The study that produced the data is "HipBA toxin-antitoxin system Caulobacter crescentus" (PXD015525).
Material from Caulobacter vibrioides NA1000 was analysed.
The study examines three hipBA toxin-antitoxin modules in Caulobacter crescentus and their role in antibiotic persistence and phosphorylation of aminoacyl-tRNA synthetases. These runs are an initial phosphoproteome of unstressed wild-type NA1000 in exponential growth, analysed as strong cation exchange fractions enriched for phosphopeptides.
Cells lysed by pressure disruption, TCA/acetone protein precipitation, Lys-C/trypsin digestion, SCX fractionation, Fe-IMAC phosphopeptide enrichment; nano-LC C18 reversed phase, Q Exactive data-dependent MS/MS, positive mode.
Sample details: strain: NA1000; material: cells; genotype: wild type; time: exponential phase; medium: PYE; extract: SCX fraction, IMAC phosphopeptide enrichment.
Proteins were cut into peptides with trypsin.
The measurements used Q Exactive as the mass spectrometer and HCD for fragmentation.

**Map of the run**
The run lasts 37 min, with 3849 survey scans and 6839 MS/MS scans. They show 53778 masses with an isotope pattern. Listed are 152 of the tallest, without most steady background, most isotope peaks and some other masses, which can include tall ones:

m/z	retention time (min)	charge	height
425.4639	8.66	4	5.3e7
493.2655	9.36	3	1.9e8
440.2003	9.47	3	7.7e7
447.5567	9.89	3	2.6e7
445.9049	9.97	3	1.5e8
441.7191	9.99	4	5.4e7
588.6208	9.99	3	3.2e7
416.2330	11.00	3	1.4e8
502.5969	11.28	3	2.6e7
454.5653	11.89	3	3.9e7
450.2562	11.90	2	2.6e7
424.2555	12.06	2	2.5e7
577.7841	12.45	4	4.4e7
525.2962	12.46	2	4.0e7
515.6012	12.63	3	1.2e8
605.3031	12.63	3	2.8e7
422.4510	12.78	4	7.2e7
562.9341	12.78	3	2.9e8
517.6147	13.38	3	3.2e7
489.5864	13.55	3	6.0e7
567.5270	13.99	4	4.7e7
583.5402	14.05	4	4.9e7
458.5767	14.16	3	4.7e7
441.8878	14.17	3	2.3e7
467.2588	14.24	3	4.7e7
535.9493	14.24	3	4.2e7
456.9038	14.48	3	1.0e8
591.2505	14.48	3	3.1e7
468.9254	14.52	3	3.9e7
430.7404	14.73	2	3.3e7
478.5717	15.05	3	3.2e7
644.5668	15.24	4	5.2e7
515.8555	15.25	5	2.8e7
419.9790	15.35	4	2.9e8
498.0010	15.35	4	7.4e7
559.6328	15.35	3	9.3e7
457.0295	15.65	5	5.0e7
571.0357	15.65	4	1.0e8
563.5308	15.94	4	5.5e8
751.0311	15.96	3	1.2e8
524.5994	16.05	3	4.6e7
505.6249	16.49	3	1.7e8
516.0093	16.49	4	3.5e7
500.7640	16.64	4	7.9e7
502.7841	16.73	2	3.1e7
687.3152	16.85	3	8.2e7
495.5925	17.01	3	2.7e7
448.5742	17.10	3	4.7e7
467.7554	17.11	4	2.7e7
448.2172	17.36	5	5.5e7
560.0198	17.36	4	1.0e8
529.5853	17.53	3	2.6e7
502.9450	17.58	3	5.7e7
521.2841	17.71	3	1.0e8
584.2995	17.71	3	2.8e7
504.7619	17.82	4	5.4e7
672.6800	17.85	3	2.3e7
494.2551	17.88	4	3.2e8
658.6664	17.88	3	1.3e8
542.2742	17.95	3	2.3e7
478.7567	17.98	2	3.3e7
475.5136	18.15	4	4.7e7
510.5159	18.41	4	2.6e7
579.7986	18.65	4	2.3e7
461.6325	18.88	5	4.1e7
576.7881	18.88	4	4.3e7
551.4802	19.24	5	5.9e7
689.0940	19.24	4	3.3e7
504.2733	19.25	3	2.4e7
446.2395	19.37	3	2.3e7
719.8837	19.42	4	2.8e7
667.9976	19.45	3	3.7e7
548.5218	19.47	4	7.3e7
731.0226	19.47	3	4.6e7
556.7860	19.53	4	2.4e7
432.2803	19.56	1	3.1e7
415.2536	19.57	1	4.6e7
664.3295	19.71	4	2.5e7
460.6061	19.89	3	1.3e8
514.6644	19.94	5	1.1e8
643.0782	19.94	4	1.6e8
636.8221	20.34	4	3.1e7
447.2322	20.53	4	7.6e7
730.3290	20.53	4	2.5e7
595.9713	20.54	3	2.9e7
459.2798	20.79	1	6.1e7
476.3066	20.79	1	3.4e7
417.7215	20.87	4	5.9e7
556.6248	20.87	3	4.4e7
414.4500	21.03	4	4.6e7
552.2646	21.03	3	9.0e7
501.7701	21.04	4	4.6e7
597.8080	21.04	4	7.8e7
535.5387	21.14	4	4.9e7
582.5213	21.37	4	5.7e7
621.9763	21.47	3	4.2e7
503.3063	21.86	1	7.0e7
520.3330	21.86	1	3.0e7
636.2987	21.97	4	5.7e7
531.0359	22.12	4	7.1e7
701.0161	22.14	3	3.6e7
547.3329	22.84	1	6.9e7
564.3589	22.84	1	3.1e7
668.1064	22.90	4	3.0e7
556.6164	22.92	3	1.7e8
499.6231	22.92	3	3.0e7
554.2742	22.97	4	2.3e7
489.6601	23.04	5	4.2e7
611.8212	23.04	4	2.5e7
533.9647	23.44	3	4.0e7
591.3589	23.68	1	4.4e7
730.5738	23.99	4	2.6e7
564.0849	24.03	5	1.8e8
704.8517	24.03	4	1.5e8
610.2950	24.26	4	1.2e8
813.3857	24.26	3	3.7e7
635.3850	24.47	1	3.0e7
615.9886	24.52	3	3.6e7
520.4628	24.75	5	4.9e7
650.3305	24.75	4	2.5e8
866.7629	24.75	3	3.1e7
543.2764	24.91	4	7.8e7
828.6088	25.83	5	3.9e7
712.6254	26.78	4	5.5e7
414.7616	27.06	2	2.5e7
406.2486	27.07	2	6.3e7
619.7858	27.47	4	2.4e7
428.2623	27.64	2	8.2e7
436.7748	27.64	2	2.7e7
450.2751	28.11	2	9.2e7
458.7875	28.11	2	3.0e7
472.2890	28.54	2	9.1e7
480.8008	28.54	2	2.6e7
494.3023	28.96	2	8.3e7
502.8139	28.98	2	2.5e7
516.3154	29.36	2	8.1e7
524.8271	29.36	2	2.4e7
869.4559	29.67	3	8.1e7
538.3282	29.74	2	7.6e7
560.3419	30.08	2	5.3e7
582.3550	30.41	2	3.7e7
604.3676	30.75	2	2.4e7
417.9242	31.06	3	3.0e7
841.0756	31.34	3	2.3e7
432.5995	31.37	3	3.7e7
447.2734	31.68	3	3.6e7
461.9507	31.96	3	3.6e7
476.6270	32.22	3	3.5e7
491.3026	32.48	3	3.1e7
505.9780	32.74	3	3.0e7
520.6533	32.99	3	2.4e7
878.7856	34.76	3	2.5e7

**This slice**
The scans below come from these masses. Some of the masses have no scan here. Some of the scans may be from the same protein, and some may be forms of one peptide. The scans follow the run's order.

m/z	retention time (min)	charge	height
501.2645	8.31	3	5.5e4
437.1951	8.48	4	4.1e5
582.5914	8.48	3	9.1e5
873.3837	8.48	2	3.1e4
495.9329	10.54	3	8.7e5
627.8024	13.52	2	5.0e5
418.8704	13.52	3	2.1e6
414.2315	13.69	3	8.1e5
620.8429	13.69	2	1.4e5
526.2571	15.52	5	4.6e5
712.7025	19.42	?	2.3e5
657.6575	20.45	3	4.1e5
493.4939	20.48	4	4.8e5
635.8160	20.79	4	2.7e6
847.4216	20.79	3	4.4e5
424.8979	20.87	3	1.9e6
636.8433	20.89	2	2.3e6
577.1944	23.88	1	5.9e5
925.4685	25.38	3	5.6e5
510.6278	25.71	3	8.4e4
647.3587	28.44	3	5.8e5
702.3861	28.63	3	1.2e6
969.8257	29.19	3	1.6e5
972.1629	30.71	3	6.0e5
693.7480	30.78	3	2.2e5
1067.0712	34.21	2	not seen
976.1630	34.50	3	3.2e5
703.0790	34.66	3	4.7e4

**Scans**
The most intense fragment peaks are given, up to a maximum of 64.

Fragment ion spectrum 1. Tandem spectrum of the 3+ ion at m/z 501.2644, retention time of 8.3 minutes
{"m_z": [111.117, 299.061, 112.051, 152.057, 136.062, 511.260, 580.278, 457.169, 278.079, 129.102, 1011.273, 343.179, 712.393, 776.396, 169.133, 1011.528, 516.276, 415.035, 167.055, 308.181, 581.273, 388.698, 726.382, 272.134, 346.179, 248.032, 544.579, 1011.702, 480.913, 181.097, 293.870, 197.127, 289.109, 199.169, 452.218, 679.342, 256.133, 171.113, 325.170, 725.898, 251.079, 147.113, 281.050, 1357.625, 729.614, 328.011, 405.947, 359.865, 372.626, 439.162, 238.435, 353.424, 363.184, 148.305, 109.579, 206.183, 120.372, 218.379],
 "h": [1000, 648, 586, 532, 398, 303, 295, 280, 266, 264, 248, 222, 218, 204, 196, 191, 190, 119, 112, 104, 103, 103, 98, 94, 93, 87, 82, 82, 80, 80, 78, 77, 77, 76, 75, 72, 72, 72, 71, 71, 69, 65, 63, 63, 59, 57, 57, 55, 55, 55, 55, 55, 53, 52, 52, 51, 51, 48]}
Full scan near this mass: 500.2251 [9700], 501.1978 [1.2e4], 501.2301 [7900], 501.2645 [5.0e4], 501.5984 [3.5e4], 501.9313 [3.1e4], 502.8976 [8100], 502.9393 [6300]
Labelled peaks: 129.102 y1-H2O | 147.113 y1 | 272.134 b2 | 388.698 y8^2+ | 452.218 y4 | 516.276 y6-CH4SO | 580.278 y6 | 679.342 y7 | 712.393 y8-CH4SO | 726.382 b6 | 776.396 y8
What it could be:
* RDKPTQPVAGGM(ox)TK [90%]
Source protein: Multidrug resistance efflux pump (CCNA_02174, A0A0H3CA08)

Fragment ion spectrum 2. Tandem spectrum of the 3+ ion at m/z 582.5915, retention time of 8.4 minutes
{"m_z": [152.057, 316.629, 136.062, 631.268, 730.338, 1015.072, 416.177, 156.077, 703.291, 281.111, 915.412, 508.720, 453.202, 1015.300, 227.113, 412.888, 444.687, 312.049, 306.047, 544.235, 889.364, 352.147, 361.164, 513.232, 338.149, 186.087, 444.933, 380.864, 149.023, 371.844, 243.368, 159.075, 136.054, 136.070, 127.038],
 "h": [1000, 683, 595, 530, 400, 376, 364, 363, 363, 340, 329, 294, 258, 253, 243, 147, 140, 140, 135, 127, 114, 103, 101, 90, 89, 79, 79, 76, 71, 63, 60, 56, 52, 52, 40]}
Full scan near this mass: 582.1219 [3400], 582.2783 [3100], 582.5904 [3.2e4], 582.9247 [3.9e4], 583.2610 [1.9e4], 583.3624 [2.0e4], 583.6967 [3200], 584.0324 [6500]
Labelled peaks: 156.077 y1 | 186.087 internal QG | 227.113 y2 | 281.111 b5^2+ | 316.629 b6^2+ | 338.149 y3-H2O | 352.147 b7^2+ | 416.177 b8^2+ | 444.687 b9^2+ | 508.720 b10^2+ | 513.232 y10-H2O^2+ | 544.235 y5 | 631.268 y6 | 703.291 b7 | 730.338 y7 | 915.412 y9
What it could be:
* HNGHDAAQGQVSSTEAH [99%]
Source protein: Efflux pump membrane transporter (acrB2, A0A0H3C4R5)

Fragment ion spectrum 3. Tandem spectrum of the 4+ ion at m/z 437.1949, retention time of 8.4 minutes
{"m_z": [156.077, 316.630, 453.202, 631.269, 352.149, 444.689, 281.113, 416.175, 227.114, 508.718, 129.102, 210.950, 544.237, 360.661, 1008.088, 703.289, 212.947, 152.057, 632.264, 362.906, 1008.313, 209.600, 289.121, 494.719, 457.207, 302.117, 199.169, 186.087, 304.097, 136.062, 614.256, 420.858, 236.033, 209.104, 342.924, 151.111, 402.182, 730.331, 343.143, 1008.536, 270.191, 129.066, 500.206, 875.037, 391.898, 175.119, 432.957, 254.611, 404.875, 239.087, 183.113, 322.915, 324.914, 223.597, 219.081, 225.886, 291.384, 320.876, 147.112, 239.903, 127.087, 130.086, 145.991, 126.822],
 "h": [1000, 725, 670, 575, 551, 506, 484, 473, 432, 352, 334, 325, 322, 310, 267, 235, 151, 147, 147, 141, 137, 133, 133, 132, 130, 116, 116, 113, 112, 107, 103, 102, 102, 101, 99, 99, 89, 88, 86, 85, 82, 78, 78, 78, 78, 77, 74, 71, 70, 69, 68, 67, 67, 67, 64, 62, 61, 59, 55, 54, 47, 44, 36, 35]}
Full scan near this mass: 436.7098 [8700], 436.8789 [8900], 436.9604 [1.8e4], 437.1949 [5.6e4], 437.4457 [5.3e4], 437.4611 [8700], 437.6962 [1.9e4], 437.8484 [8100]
The same neutral mass as scan 2, at another charge and at about the same time. The peaks in common include scan 2's b8^2+, b9^2+, b10^2+, y1, y2, y5, y6 and y7.
Labelled peaks: 156.077 y1 | 186.087 internal QG | 209.104 y2-H2O | 223.597 b4^2+ | 227.114 y2 | 281.113 b5^2+ | 316.630 b6^2+ | 343.143 b7-H2O^2+ | 352.149 b7^2+ | 416.175 b8^2+ | 444.689 b9^2+ | 457.207 y4 | 500.206 b10-NH3^2+ | 508.718 b10^2+ | 544.237 y5 | 631.269 y6 | 703.289 b7 | 730.331 y7
What it could be:
* HNGHDAAQGQVSSTEAH [99%]
Source protein: Efflux pump membrane transporter (acrB2, A0A0H3C4R5)

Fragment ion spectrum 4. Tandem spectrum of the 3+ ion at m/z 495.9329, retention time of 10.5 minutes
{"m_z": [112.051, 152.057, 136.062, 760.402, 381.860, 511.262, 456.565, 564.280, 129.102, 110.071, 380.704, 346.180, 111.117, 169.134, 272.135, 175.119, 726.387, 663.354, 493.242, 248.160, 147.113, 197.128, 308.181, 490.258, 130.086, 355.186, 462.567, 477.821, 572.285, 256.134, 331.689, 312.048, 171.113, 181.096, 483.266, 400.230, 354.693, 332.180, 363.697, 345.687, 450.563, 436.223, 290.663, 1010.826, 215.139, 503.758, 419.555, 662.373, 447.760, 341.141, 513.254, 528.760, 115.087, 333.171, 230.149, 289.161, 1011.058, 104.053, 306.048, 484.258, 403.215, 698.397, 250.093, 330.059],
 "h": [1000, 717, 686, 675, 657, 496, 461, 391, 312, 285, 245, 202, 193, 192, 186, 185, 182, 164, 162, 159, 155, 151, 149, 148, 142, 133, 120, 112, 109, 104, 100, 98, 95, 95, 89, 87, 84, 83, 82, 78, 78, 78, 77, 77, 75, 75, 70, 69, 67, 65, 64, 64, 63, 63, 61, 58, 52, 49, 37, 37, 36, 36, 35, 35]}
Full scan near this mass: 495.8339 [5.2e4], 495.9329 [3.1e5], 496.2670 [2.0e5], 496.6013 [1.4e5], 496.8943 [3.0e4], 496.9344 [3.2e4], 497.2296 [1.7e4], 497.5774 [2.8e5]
Compared with scan 1, this peptide measures about 15.99 Da lighter. The peaks in common include that scan's b2, b6 and y1. Moved by the same mass, divided by the ion's charge: scan 1's y4 to 436.223, y6 to 564.280, y7 to 663.354, y8 to 760.402, y8^2+ to 380.704.
Labelled peaks: 104.053 Imm-M | 129.102 y1-H2O | 130.086 y1-NH3 | 147.113 y1 | 181.096 y3-H2O^2+ | 230.149 y2-H2O | 248.160 y2 | 272.135 b2 | 290.663 b5-H2O^2+ | 332.180 y7^2+ | 354.693 b6-H2O^2+ | 355.186 b6-NH3^2+ | 363.697 b6^2+ | 380.704 y8^2+ | 400.230 b3 | 403.215 b7-H2O^2+ | 436.223 y4 | 490.258 precursor-NH3^3+ | 493.242 y5 | 564.280 y6 | 663.354 y7 | 698.397 a6 | 726.387 b6 | 760.402 y8
What it could be:
* RDKPTQPVAGGMTK [99%]
Source protein: Multidrug resistance efflux pump (CCNA_02174, A0A0H3CA08)

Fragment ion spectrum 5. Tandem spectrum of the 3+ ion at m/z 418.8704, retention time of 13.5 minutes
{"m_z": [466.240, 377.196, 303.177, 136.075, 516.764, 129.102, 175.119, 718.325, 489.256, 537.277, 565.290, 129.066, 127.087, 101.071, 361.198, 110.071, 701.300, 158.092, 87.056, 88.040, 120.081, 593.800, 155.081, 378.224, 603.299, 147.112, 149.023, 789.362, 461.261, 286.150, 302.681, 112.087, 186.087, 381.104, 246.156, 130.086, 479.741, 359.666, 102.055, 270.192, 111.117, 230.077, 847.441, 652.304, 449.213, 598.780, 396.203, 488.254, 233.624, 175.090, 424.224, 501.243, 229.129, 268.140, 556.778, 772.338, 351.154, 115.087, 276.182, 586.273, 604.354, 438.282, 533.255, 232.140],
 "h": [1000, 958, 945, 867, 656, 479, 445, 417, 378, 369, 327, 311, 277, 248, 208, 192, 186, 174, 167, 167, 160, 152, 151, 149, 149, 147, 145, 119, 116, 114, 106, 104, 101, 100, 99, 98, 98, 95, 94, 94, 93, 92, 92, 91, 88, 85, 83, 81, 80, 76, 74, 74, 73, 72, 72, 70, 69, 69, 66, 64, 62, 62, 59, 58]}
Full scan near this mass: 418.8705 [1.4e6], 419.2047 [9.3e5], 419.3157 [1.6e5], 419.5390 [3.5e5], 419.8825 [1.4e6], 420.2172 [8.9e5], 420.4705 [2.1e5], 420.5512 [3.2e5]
Labelled peaks: 87.056 Imm-N | 88.040 Imm-D | 101.071 Imm-Q | 112.087 Imm-R-NH3 | 120.081 Imm-F | 129.066 internal GA | 136.075 Imm-Y | 158.092 y1-NH3 | 175.119 y1 | 186.087 internal GQ | 229.129 y2-NH3 | 230.077 internal ND | 233.624 y4^2+ | 246.156 y2 | 276.182 a2 | 286.150 y3-NH3 | 303.177 y3 | 351.154 b6-NH3^2+ | 359.666 b6^2+ | 361.198 b3 | 449.213 y4-NH3 | 461.261 a4 | 466.240 y4 | 489.256 b4 | 537.277 y5 | 586.273 b5-NH3 | 603.299 b5 | 652.304 y6 | 701.300 b6-NH3 | 718.325 b6 | 772.338 b7-NH3 | 789.362 b7
What it could be:
* RFGQNDAYGAR [99%]
Source protein: TonB-dependent receptor (CCNA_03023, A0A0H3CAJ6)

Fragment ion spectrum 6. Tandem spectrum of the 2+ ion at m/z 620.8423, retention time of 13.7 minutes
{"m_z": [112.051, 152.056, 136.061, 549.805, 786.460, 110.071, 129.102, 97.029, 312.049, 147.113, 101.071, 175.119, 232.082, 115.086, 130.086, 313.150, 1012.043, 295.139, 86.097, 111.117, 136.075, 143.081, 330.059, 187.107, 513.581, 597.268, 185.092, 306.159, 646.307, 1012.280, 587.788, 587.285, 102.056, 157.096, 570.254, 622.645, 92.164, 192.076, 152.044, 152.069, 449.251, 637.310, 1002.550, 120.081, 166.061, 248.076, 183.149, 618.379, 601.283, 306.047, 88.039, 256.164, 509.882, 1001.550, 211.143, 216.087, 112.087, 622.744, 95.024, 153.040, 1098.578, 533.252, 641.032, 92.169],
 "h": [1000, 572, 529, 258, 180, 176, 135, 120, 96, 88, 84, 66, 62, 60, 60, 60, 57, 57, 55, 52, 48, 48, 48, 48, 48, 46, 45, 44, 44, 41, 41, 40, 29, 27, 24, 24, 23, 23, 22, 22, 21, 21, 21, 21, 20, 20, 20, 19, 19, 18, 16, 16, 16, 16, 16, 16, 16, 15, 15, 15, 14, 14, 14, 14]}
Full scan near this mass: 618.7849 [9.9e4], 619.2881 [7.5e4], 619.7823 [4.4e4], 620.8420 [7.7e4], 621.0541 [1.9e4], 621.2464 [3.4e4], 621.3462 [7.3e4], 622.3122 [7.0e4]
Labelled peaks: 101.071 Imm-Q | 112.087 Imm-R-NH3 | 115.086 a2 | 120.081 Imm-F | 129.102 y1-H2O | 130.086 y1-NH3 | 143.081 b2 | 147.113 y1 | 449.251 y8-NH3^2+ | 549.805 y10^2+ | 786.460 y7 | 1001.550 y9
What it could be:
* AAPSQPARPAFK [90%]
Source protein: Cell cycle regulatory protein GcrA (gcrA, A0A0H3C9J4)

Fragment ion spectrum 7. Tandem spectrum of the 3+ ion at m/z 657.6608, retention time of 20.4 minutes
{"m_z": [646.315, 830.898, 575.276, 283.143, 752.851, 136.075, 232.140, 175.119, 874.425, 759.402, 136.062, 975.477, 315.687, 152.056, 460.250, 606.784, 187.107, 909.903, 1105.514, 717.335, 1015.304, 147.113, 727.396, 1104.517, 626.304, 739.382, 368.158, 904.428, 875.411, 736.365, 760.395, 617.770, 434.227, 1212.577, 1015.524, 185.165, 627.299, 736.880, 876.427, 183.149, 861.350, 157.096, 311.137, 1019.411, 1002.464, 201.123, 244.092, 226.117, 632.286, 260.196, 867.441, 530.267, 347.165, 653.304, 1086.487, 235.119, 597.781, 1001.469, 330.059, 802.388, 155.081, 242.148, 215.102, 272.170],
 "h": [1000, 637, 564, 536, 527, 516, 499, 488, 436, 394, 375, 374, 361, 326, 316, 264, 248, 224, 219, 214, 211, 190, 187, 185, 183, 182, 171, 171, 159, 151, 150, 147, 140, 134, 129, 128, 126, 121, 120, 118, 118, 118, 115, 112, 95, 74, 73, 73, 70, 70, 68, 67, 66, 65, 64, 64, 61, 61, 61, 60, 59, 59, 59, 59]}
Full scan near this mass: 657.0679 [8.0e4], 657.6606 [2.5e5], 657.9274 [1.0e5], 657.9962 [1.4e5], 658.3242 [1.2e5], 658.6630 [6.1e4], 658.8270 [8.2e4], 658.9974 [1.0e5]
Labelled peaks: 175.119 y1 | 232.140 y2 | 242.148 internal IQ | 347.165 y3 | 434.227 b7^2+ | 460.250 y4 | 575.276 y5 | 597.781 b10-H2O^2+ | 606.784 b10^2+ | 626.304 b5 | 646.315 y6 | 739.382 b6 | 759.402 y7 | 867.441 b7 | 874.425 y8 | 975.477 y9 | 1086.487 y10-H2O | 1104.517 y10 | 1105.514 y10 M+1 | 1212.577 b10
What it could be:
* KHQTMIQETDLADIDGR [99%]
Source protein: Coproporphyrinogen-III oxidase (hemN, A0A0H3C9G8)

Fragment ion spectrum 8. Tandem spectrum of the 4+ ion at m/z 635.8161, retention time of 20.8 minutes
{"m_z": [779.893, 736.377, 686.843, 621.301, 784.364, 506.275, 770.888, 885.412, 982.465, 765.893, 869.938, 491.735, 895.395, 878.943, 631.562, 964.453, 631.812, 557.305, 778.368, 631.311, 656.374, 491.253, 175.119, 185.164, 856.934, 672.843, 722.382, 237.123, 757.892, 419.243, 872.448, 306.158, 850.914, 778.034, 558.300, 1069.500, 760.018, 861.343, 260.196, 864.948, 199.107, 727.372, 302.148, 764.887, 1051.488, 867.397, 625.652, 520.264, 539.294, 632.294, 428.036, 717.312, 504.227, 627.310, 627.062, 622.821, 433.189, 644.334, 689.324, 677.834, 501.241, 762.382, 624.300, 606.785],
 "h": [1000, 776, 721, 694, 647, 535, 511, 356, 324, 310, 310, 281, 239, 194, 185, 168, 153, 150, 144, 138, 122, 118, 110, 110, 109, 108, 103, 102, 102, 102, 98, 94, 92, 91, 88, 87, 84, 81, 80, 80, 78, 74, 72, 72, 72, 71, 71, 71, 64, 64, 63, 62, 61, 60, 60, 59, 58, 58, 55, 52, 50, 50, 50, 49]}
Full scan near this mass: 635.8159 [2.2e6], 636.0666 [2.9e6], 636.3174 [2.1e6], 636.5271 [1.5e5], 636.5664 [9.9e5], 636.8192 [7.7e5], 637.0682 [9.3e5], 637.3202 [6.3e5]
Labelled peaks: 175.119 y1 | 199.107 internal PT | 302.148 y5-H2O^2+ | 306.158 y2 | 419.243 y3 | 491.253 b13^3+ | 491.735 y8^2+ | 501.241 internal ESRQ | 506.275 y4 | 520.264 b14^3+ | 539.294 b5-H2O | 557.305 b5 | 621.301 y5 | 631.311 precursor-H2O^4+ | 631.562 precursor-NH3^4+ | 631.812 precursor-NH3^4+ M+1 | 656.374 b6 | 677.834 b12-H2O^2+ | 686.843 b12^2+ | 727.372 b13-H2O^2+ | 736.377 b13^2+ | 770.888 b14-H2O^2+ | 779.893 b14^2+ | 784.364 y6 | 867.397 y7-H2O | 869.938 b16-H2O^2+ | 872.448 b8 | 878.943 b16^2+ | 885.412 y7 | 964.453 y8-H2O | 982.465 y8 | 1051.488 y9-H2O | 1069.500 y9
What it could be:
* ERGITVSESRQEVSPTYDSLMR [99%]
Source protein: D-3-phosphoglycerate dehydrogenase (CCNA_03322, A0A0H3CCT7)

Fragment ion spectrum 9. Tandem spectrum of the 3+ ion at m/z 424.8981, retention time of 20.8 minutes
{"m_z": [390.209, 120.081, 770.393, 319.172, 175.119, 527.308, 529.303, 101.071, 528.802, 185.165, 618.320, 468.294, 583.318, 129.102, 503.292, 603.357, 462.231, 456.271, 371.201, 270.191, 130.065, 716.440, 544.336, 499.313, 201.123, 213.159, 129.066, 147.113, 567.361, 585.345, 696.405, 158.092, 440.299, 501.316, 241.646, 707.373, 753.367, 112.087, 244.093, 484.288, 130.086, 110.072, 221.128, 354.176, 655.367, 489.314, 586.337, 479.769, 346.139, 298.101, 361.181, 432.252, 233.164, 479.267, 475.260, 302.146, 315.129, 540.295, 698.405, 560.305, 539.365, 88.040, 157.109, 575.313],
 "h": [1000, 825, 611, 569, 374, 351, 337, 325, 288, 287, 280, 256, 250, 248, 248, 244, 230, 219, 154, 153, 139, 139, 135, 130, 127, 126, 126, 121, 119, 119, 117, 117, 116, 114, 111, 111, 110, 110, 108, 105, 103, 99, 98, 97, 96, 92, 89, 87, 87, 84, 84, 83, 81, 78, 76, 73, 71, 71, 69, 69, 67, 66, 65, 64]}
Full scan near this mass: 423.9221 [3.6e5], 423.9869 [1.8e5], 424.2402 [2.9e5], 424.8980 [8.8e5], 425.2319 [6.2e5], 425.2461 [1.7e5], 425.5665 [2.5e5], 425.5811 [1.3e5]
Labelled peaks: 88.040 Imm-D | 101.071 Imm-Q | 112.087 Imm-R-NH3 | 157.109 y1-H2O | 158.092 y1-NH3 | 175.119 y1 | 270.191 b2 | 302.146 y3-NH3 | 315.129 internal AQD | 319.172 y3 | 390.209 y4 | 456.271 b3 | 499.313 a4 | 503.292 y5 | 527.308 b4 | 618.320 y6 | 655.367 b5 | 753.367 b6-NH3 | 770.393 b6
What it could be:
* RLWAQDLAGSR [99%]
Source protein: Argininosuccinate lyase (argH, A0A0H3CBQ4)
Apparently also in the isolation window: RPTLVFQDAVK/3 at m/z 425.25, with 147.113 y1 | 468.294 b4 | 560.305 y5 | 567.361 b5 | 707.373 y6

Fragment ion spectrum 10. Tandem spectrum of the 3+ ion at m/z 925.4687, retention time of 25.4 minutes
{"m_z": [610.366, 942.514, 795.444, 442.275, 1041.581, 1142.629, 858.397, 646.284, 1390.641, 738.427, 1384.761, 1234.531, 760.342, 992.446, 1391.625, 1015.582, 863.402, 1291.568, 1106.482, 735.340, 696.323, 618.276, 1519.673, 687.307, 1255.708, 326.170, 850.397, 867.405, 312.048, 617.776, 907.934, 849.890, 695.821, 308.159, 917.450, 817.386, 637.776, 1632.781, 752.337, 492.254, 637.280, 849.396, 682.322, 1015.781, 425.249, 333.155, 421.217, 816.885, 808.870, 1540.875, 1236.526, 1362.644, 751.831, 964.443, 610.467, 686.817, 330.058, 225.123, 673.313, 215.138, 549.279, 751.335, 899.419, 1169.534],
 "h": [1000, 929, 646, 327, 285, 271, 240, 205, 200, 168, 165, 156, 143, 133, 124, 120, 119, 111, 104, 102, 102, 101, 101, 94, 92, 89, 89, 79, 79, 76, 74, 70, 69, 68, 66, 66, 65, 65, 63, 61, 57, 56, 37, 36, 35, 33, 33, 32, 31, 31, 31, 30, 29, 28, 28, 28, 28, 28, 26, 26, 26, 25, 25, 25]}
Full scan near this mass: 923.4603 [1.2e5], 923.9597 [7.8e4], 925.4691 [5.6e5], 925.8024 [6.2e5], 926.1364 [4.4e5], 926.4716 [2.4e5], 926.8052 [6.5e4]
Labelled peaks: 215.138 internal LT | 333.155 internal FGQ | 421.217 b3 | 425.249 y4-NH3 | 442.275 y4 | 492.254 b4 | 549.279 b5 | 610.366 y6 | 617.776 b11^2+ | 618.276 b11^2+ M+1 | 637.280 b12-H2O^2+ | 637.776 b12-NH3^2+ | 646.284 b12^2+ | 686.817 b13-H2O^2+ | 687.307 b13-NH3^2+ | 695.821 b13^2+ | 696.323 b13^2+ M+1 | 735.340 b7 | 738.427 y7 | 751.335 b14-H2O^2+ | 751.831 b14-NH3^2+ | 760.342 b14^2+ | 795.444 y8 | 816.885 b15^2+ | 858.397 b16-H2O^2+ | 863.402 b8 | 867.405 b16^2+ | 907.934 b17-H2O^2+ | 942.514 y9 | 964.443 a9 | 992.446 b9 | 1041.581 y10 | 1106.482 b10 | 1142.629 y11 | 1234.531 b11 | 1255.708 y12 | 1291.568 b12 | 1362.644 a13 | 1384.761 y13 | 1390.641 b13 | 1519.673 b14 | 1632.781 b15
What it could be:
* RYTAGGEQENQGVELTVFGQPAPGLR [99%]
Source protein: TonB-dependent receptor (CCNA_03023, A0A0H3CAJ6)

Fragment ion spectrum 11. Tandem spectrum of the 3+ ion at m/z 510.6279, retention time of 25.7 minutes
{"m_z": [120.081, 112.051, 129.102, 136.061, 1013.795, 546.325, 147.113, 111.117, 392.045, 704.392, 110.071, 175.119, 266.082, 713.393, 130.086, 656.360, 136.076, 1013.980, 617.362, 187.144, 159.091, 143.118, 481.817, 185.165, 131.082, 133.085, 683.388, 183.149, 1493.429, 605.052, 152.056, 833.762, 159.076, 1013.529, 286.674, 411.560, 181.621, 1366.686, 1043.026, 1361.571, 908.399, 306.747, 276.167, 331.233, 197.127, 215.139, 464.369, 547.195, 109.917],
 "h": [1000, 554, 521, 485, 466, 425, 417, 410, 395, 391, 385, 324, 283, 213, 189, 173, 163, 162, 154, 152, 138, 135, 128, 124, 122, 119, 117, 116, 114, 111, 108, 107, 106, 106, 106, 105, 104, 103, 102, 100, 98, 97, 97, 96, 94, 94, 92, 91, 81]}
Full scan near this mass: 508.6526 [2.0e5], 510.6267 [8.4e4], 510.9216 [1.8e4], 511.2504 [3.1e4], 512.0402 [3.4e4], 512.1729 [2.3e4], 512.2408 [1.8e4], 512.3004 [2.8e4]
Labelled peaks: 129.102 y1-H2O | 130.086 y1-NH3 | 147.113 y1 | 159.091 Imm-W | 331.233 y3 | 546.325 y5 | 617.362 y6 | 704.392 y7 | 713.393 b6
What it could be:
* KLWLDGLSASQIAK [90%]
Source protein: Cell cycle regulatory protein GcrA (gcrA, A0A0H3C9J4)

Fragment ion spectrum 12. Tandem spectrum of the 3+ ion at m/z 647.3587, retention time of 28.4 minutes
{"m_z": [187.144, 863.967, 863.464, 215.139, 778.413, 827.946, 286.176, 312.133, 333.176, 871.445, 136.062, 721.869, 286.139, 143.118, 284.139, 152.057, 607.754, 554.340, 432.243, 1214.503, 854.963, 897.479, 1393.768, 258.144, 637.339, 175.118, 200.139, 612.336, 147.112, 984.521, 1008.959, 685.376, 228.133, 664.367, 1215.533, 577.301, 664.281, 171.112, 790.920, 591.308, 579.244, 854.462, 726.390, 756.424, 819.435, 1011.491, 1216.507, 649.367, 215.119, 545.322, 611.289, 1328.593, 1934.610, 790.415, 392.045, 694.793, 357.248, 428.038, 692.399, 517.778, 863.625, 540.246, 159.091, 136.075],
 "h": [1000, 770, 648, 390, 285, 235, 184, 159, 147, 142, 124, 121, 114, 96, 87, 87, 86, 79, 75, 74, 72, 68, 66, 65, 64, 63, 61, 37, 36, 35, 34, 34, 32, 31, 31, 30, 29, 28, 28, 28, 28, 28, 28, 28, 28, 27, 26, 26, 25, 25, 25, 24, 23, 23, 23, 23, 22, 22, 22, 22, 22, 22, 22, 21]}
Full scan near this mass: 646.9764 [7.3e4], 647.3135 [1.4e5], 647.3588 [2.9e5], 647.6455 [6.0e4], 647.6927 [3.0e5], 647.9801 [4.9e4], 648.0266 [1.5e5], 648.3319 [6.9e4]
Labelled peaks: 143.118 internal AV-CO | 147.112 y1 | 171.112 internal AV | 187.144 a2 | 200.139 internal QV-CO | 215.139 b2 | 228.133 internal QV | 258.144 y2-H2O | 286.139 internal VGE | 286.176 b3 | 333.176 y3 | 432.243 y4 | 545.322 y5 | 692.399 y6 | 721.869 y12^2+ | 778.413 y13^2+ | 819.435 y14-NH3^2+ | 827.946 y14^2+ | 854.462 y15-H2O^2+ | 863.464 y15^2+ | 863.967 y15^2+ M+1 | 897.479 b16^2+
What it could be:
* TLAVLDQVRDHFLVGEK [99%]
Source protein: Efflux pump membrane transporter (acrB2, A0A0H3C4R5)

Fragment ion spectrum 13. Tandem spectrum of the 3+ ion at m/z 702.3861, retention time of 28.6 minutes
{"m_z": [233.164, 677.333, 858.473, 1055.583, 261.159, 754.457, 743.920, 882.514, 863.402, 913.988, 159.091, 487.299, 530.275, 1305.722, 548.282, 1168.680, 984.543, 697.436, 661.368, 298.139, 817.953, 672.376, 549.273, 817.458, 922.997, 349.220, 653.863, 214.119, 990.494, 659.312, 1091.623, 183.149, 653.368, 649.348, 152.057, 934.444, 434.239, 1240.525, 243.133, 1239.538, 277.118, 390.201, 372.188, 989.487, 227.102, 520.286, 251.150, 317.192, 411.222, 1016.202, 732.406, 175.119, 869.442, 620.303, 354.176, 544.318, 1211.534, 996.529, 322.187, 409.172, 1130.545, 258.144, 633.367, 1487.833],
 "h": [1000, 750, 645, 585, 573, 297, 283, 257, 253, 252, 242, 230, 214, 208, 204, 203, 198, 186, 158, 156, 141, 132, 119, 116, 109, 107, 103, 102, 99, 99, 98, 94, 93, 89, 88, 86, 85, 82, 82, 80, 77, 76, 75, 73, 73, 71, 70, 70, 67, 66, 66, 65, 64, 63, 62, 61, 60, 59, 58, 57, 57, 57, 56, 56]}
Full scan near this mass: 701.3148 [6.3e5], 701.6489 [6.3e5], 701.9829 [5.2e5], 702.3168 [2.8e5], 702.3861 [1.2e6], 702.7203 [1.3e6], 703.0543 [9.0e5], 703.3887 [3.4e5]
Labelled peaks: 175.119 y1 | 227.102 internal EP | 233.164 a2 | 251.150 internal IH | 261.159 b2 | 277.118 internal FE | 298.139 internal PEA | 317.192 y3 | 322.187 internal AIH | 349.220 y7^2+ | 372.188 b3-H2O | 390.201 b3 | 411.222 internal PEAI | 487.299 y5 | 548.282 internal PEAIH | 653.368 y13^2+ | 653.863 y13^2+ M+1 | 661.368 internal PEAIHI | 697.436 y7 | 754.457 y8 | 858.473 y17^2+ | 913.988 y18-H2O^2+ | 922.997 y18^2+ | 984.543 y10 | 996.529 y19^2+ | 1055.583 y11 | 1305.722 y13
What it could be:
* LFEPEAIHIATEGPIGLAAR [99%]
Source protein: GT1-family glycosyltransferase (CCNA_03455, A0A0H3CEZ7)

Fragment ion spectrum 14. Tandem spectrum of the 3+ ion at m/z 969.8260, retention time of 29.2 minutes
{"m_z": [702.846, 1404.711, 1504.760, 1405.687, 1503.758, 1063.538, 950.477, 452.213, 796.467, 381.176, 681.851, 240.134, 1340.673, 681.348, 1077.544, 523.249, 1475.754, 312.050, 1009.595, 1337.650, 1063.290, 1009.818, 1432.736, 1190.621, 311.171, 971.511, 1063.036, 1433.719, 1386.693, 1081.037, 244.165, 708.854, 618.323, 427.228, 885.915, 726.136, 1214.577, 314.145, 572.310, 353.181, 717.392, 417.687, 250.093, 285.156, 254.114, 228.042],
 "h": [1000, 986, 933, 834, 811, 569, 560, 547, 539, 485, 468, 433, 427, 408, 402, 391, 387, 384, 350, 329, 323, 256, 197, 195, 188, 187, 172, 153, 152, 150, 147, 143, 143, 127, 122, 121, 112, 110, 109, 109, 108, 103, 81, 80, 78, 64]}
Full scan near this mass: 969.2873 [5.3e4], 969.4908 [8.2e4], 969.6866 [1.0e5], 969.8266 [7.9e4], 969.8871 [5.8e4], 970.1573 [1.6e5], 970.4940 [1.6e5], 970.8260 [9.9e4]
Labelled peaks: 240.134 internal AAP | 244.165 y2 | 285.156 internal LNG | 314.145 internal GANA | 618.323 y5 | 681.348 b13^2+ | 681.851 b13^2+ M+1 | 702.846 y15^2+ | 950.477 y9 | 1063.036 b24-H2O^2+ | 1063.538 b24-NH3^2+ | 1077.544 b10 | 1190.621 b11 | 1386.693 y15-H2O | 1404.711 y15 | 1432.736 b14 | 1475.754 y16 | 1503.758 b15 | 1504.760 b15 M+1
What it could be:
* VDVFRGANAFLNGAAPGGSGVGGAFNLM(ox)PK [90%]
Source protein: TonB-dependent receptor (CCNA_03023, A0A0H3CAJ6)

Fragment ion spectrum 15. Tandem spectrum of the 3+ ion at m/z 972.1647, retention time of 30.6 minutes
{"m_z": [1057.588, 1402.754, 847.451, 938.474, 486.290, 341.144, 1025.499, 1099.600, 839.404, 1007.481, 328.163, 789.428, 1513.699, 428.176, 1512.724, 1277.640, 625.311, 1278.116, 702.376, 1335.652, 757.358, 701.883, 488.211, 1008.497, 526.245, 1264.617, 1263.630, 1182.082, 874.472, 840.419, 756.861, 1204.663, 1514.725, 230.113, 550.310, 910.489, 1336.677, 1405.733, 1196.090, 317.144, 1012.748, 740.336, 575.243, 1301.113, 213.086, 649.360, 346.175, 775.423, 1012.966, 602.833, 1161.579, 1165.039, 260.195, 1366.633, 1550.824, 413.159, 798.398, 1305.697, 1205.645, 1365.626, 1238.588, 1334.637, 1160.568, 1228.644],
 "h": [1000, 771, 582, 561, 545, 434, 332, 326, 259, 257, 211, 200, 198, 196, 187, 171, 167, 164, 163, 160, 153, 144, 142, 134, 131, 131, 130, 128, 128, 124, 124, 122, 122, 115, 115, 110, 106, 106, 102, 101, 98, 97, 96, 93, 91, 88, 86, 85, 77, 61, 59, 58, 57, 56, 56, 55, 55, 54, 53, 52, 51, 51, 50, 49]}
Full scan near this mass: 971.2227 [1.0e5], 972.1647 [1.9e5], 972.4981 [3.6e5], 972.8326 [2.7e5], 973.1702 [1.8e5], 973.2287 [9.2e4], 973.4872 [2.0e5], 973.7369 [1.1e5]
Labelled peaks: 213.086 internal PD | 260.195 y2 | 328.163 internal FPT-H2O | 341.144 internal PDQ | 346.175 internal FPT | 413.159 b4 | 428.176 internal SPDQ | 486.290 y4 | 488.211 internal PDQF | 526.245 b5 | 602.833 y10^2+ | 625.311 b6 | 649.360 y5 | 701.883 y12^2+ | 740.336 b7 | 756.861 b14^2+ | 757.358 b14^2+ M+1 | 775.423 y13^2+ | 839.404 b8 | 847.451 y7 | 874.472 b9-CH4SO | 938.474 b9 | 1007.481 b10-H2O | 1025.499 b10 | 1057.588 y9 | 1204.663 y10 | 1263.630 b23^2+ | 1305.697 y11 | 1365.626 b13 | 1366.633 b13 M+1 | 1402.754 y12 | 1512.724 b14
What it could be:
* AM(ox)GHIVDVVSPDQFPTFPLPTYPEIK [99%]
Source protein: GT1-family glycosyltransferase (CCNA_03455, A0A0H3CEZ7)

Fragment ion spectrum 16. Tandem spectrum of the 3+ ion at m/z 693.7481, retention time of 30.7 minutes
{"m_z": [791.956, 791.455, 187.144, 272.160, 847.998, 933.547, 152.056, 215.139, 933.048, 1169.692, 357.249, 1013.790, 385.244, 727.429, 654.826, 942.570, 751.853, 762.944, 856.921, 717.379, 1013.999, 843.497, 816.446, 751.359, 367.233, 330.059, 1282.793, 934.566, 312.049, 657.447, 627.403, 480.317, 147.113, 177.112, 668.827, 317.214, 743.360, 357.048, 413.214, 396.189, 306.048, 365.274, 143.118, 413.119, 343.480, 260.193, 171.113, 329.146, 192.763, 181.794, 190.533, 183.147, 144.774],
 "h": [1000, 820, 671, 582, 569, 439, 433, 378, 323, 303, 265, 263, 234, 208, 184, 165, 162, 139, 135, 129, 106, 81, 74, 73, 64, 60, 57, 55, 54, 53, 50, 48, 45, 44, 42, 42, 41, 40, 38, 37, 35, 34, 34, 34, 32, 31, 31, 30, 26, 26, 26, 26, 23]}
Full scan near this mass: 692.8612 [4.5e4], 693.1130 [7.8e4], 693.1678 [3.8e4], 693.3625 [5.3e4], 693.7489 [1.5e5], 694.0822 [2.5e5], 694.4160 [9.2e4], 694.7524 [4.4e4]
Labelled peaks: 143.118 internal LG-CO | 147.113 y1 | 171.113 internal LG | 187.144 a2 | 215.139 b2 | 260.193 y2 | 272.160 b3 | 317.214 y3 | 357.249 a4 | 367.233 b4-H2O | 385.244 b4 | 480.317 b5-H2O | 657.447 y6 | 727.429 y15^2+ | 762.944 y16^2+ | 791.455 y17^2+ | 791.956 y17^2+ M+1 | 843.497 y8 | 847.998 y18^2+ | 933.048 y20^2+ | 933.547 y20^2+ M+1 | 942.570 y9 | 1169.692 y12 | 1282.793 y13
What it could be:
* TLGLIGAGNIGGIVADRALGLK [99%]
Source protein: D-3-phosphoglycerate dehydrogenase (CCNA_03322, A0A0H3CCT7)

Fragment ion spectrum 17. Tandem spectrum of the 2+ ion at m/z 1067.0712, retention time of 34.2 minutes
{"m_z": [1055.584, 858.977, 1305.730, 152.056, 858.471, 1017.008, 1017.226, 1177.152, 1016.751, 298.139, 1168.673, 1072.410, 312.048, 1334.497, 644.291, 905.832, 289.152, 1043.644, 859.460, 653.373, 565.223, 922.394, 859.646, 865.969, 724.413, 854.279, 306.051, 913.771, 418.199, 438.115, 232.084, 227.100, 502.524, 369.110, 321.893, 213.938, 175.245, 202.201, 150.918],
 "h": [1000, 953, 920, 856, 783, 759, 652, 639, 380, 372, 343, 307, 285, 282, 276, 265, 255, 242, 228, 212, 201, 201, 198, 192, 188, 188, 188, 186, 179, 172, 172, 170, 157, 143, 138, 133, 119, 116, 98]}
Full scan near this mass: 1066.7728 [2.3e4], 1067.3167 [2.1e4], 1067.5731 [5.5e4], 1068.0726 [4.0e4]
Labelled peaks: 289.152 b2 | 298.139 internal PEA | 418.199 b3 | 644.291 b5 | 653.373 y13^2+ | 858.471 y17^2+ | 858.977 y17^2+ M+1 | 1055.584 y11 | 1168.673 y12 | 1305.730 y13
What it could be:
* (fo)-LFEPEAIHIATEGPIGLAAR [25%]
Source protein: GT1-family glycosyltransferase (CCNA_03455, A0A0H3CEZ7), if the peptide is right

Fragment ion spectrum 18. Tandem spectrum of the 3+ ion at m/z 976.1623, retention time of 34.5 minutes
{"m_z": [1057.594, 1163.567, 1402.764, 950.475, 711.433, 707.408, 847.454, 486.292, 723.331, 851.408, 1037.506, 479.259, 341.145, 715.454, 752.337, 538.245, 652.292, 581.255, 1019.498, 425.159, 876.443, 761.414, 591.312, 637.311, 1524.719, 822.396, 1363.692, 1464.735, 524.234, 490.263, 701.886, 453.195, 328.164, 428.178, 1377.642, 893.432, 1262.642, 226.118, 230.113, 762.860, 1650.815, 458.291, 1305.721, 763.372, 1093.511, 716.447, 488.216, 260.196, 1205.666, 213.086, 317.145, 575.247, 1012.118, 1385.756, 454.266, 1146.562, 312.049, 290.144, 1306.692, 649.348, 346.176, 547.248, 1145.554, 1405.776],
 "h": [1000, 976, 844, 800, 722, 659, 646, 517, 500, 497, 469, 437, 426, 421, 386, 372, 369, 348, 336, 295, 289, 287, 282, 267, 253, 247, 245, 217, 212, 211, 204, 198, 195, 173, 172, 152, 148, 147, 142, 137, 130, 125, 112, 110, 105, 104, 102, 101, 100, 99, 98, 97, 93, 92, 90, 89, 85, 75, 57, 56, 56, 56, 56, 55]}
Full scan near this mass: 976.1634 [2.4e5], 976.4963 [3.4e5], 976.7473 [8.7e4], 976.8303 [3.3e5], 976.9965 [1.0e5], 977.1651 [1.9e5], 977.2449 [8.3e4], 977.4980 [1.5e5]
Relative to scan 15, this peptide measures about 11.99 Da heavier. The peaks in common include that scan's y2, y4, y5, y7, y9, y11, y12 and y12^2+. Shifted by that mass: scan 15's b4 to 425.159, b5 to 538.245, b6 to 637.311, b7 to 752.337, b8 to 851.408.
Labelled peaks: 213.086 b4^2+ | 260.196 y2 | 328.164 internal FPT-H2O | 341.145 internal PDQ | 346.176 internal FPT | 425.159 b4 | 428.178 internal SPDQ | 486.292 y4 | 488.216 internal PDQF | 538.245 b5 | 637.311 b6 | 649.348 y5 | 701.886 y12^2+ | 752.337 b7 | 762.860 b14^2+ | 847.454 y7 | 851.408 b8 | 950.475 b9 | 1019.498 b10-H2O | 1037.506 b10 | 1057.594 y9 | 1305.721 y11 | 1377.642 b13 | 1402.764 y12 | 1524.719 b14
What it could be:
* (fo)-AMGHIVDVVSPDQFPTFPLPTYPEIK [55%]
Source protein: GT1-family glycosyltransferase (CCNA_03455, A0A0H3CEZ7), if the peptide is right

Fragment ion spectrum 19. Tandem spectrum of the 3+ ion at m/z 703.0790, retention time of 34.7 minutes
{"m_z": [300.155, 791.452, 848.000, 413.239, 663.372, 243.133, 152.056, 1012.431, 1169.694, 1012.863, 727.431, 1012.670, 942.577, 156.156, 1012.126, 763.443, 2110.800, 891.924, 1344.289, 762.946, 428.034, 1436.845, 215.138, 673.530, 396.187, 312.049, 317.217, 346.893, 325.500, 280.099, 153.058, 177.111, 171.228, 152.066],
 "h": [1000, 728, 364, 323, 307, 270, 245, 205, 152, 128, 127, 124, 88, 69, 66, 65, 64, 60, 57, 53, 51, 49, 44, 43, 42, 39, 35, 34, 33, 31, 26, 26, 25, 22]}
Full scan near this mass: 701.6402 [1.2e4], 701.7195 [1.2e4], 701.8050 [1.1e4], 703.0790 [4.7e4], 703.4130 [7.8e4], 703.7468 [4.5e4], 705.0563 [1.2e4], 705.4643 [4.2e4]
Labelled peaks: 215.138 a2 | 243.133 b2 | 300.155 b3 | 317.217 y3 | 413.239 b4 | 727.431 y15^2+ | 762.946 y16^2+ | 763.443 y16^2+ M+1 | 791.452 y17^2+ | 848.000 y18^2+ | 942.577 y9 | 1169.694 y12 | 1436.845 y15-NH3
What it could be:
* (fo)-TLGLIGAGNIGGIVADRALGLK [40%]
Source protein: D-3-phosphoglycerate dehydrogenase (CCNA_03322, A0A0H3CCT7), if the peptide is right

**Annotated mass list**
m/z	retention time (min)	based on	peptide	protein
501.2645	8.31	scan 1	RDKPTQPVAGGM(ox)TK	Multidrug resistance efflux pump (A0A0H3CA08)
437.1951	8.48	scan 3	HNGHDAAQGQVSSTEAH	acrB2
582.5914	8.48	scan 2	HNGHDAAQGQVSSTEAH	acrB2
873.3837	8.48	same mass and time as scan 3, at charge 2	HNGHDAAQGQVSSTEAH	acrB2
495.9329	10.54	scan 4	RDKPTQPVAGGMTK	Multidrug resistance efflux pump (A0A0H3CA08)
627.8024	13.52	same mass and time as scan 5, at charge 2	RFGQNDAYGAR	TonB-dependent receptor (A0A0H3CAJ6)
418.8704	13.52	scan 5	RFGQNDAYGAR	TonB-dependent receptor (A0A0H3CAJ6)
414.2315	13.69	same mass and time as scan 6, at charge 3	AAPSQPARPAFK	gcrA
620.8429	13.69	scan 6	AAPSQPARPAFK	gcrA
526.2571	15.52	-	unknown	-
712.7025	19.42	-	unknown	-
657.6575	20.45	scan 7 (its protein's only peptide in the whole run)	KHQTMIQETDLADIDGR	hemN (rests on one peptide)
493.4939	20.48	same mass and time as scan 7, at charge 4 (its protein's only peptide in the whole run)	KHQTMIQETDLADIDGR	hemN (rests on one peptide)
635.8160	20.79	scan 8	ERGITVSESRQEVSPTYDSLMR	D-3-phosphoglycerate dehydrogenase (A0A0H3CCT7)
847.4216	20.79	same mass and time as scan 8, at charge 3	ERGITVSESRQEVSPTYDSLMR	D-3-phosphoglycerate dehydrogenase (A0A0H3CCT7)
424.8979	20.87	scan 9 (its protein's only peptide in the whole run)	RLWAQDLAGSR	argH (rests on one peptide)
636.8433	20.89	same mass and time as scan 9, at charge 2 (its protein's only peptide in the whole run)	RLWAQDLAGSR	argH (rests on one peptide)
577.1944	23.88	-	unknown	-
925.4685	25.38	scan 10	RYTAGGEQENQGVELTVFGQPAPGLR	TonB-dependent receptor (A0A0H3CAJ6)
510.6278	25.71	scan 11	KLWLDGLSASQIAK	gcrA
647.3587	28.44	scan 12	TLAVLDQVRDHFLVGEK	acrB2
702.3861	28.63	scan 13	LFEPEAIHIATEGPIGLAAR	GT1-family glycosyltransferase (A0A0H3CEZ7)
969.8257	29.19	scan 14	VDVFRGANAFLNGAAPGGSGVGGAFNLM(ox)PK	TonB-dependent receptor (A0A0H3CAJ6)
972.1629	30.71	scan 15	AM(ox)GHIVDVVSPDQFPTFPLPTYPEIK	GT1-family glycosyltransferase (A0A0H3CEZ7)
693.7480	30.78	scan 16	TLGLIGAGNIGGIVADRALGLK	D-3-phosphoglycerate dehydrogenase (A0A0H3CCT7)
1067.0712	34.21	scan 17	(fo)-LFEPEAIHIATEGPIGLAAR (only a guess)	GT1-family glycosyltransferase (A0A0H3CEZ7), if the peptide is right
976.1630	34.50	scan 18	(fo)-AMGHIVDVVSPDQFPTFPLPTYPEIK (uncertain)	GT1-family glycosyltransferase (A0A0H3CEZ7), if the peptide is right
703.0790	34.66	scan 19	(fo)-TLGLIGAGNIGGIVADRALGLK (only a guess)	D-3-phosphoglycerate dehydrogenase (A0A0H3CCT7), if the peptide is right

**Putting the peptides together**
- Scans 2, 3 and 12: 2 peptides of Efflux pump membrane transporter (acrB2, A0A0H3C4R5). These scans cover residues 587-603 and 1035-1051 of its 1051 residues.
- Scans 5, 10 and 14: 3 peptides of TonB-dependent receptor (CCNA_03023, A0A0H3CAJ6). These scans cover residues 147-176, 205-215 and 563-588 of its 721 residues.
- Scans 6 and 11: 2 peptides of Cell cycle regulatory protein GcrA (gcrA, A0A0H3C9J4). These scans cover residues 13-26 and 49-60 of its 173 residues.
- Scans 8 and 16: 2 peptides of D-3-phosphoglycerate dehydrogenase (CCNA_03322, A0A0H3CCT7). These scans cover residues 144-165 and 394-415 of its 526 residues. Scan 19 may belong here too.
- Scans 13 and 15: 2 peptides of GT1-family glycosyltransferase (CCNA_03455, A0A0H3CEZ7). These scans cover residues 30-55 and 70-89 of its 363 residues. Scans 17 and 18 may belong here too.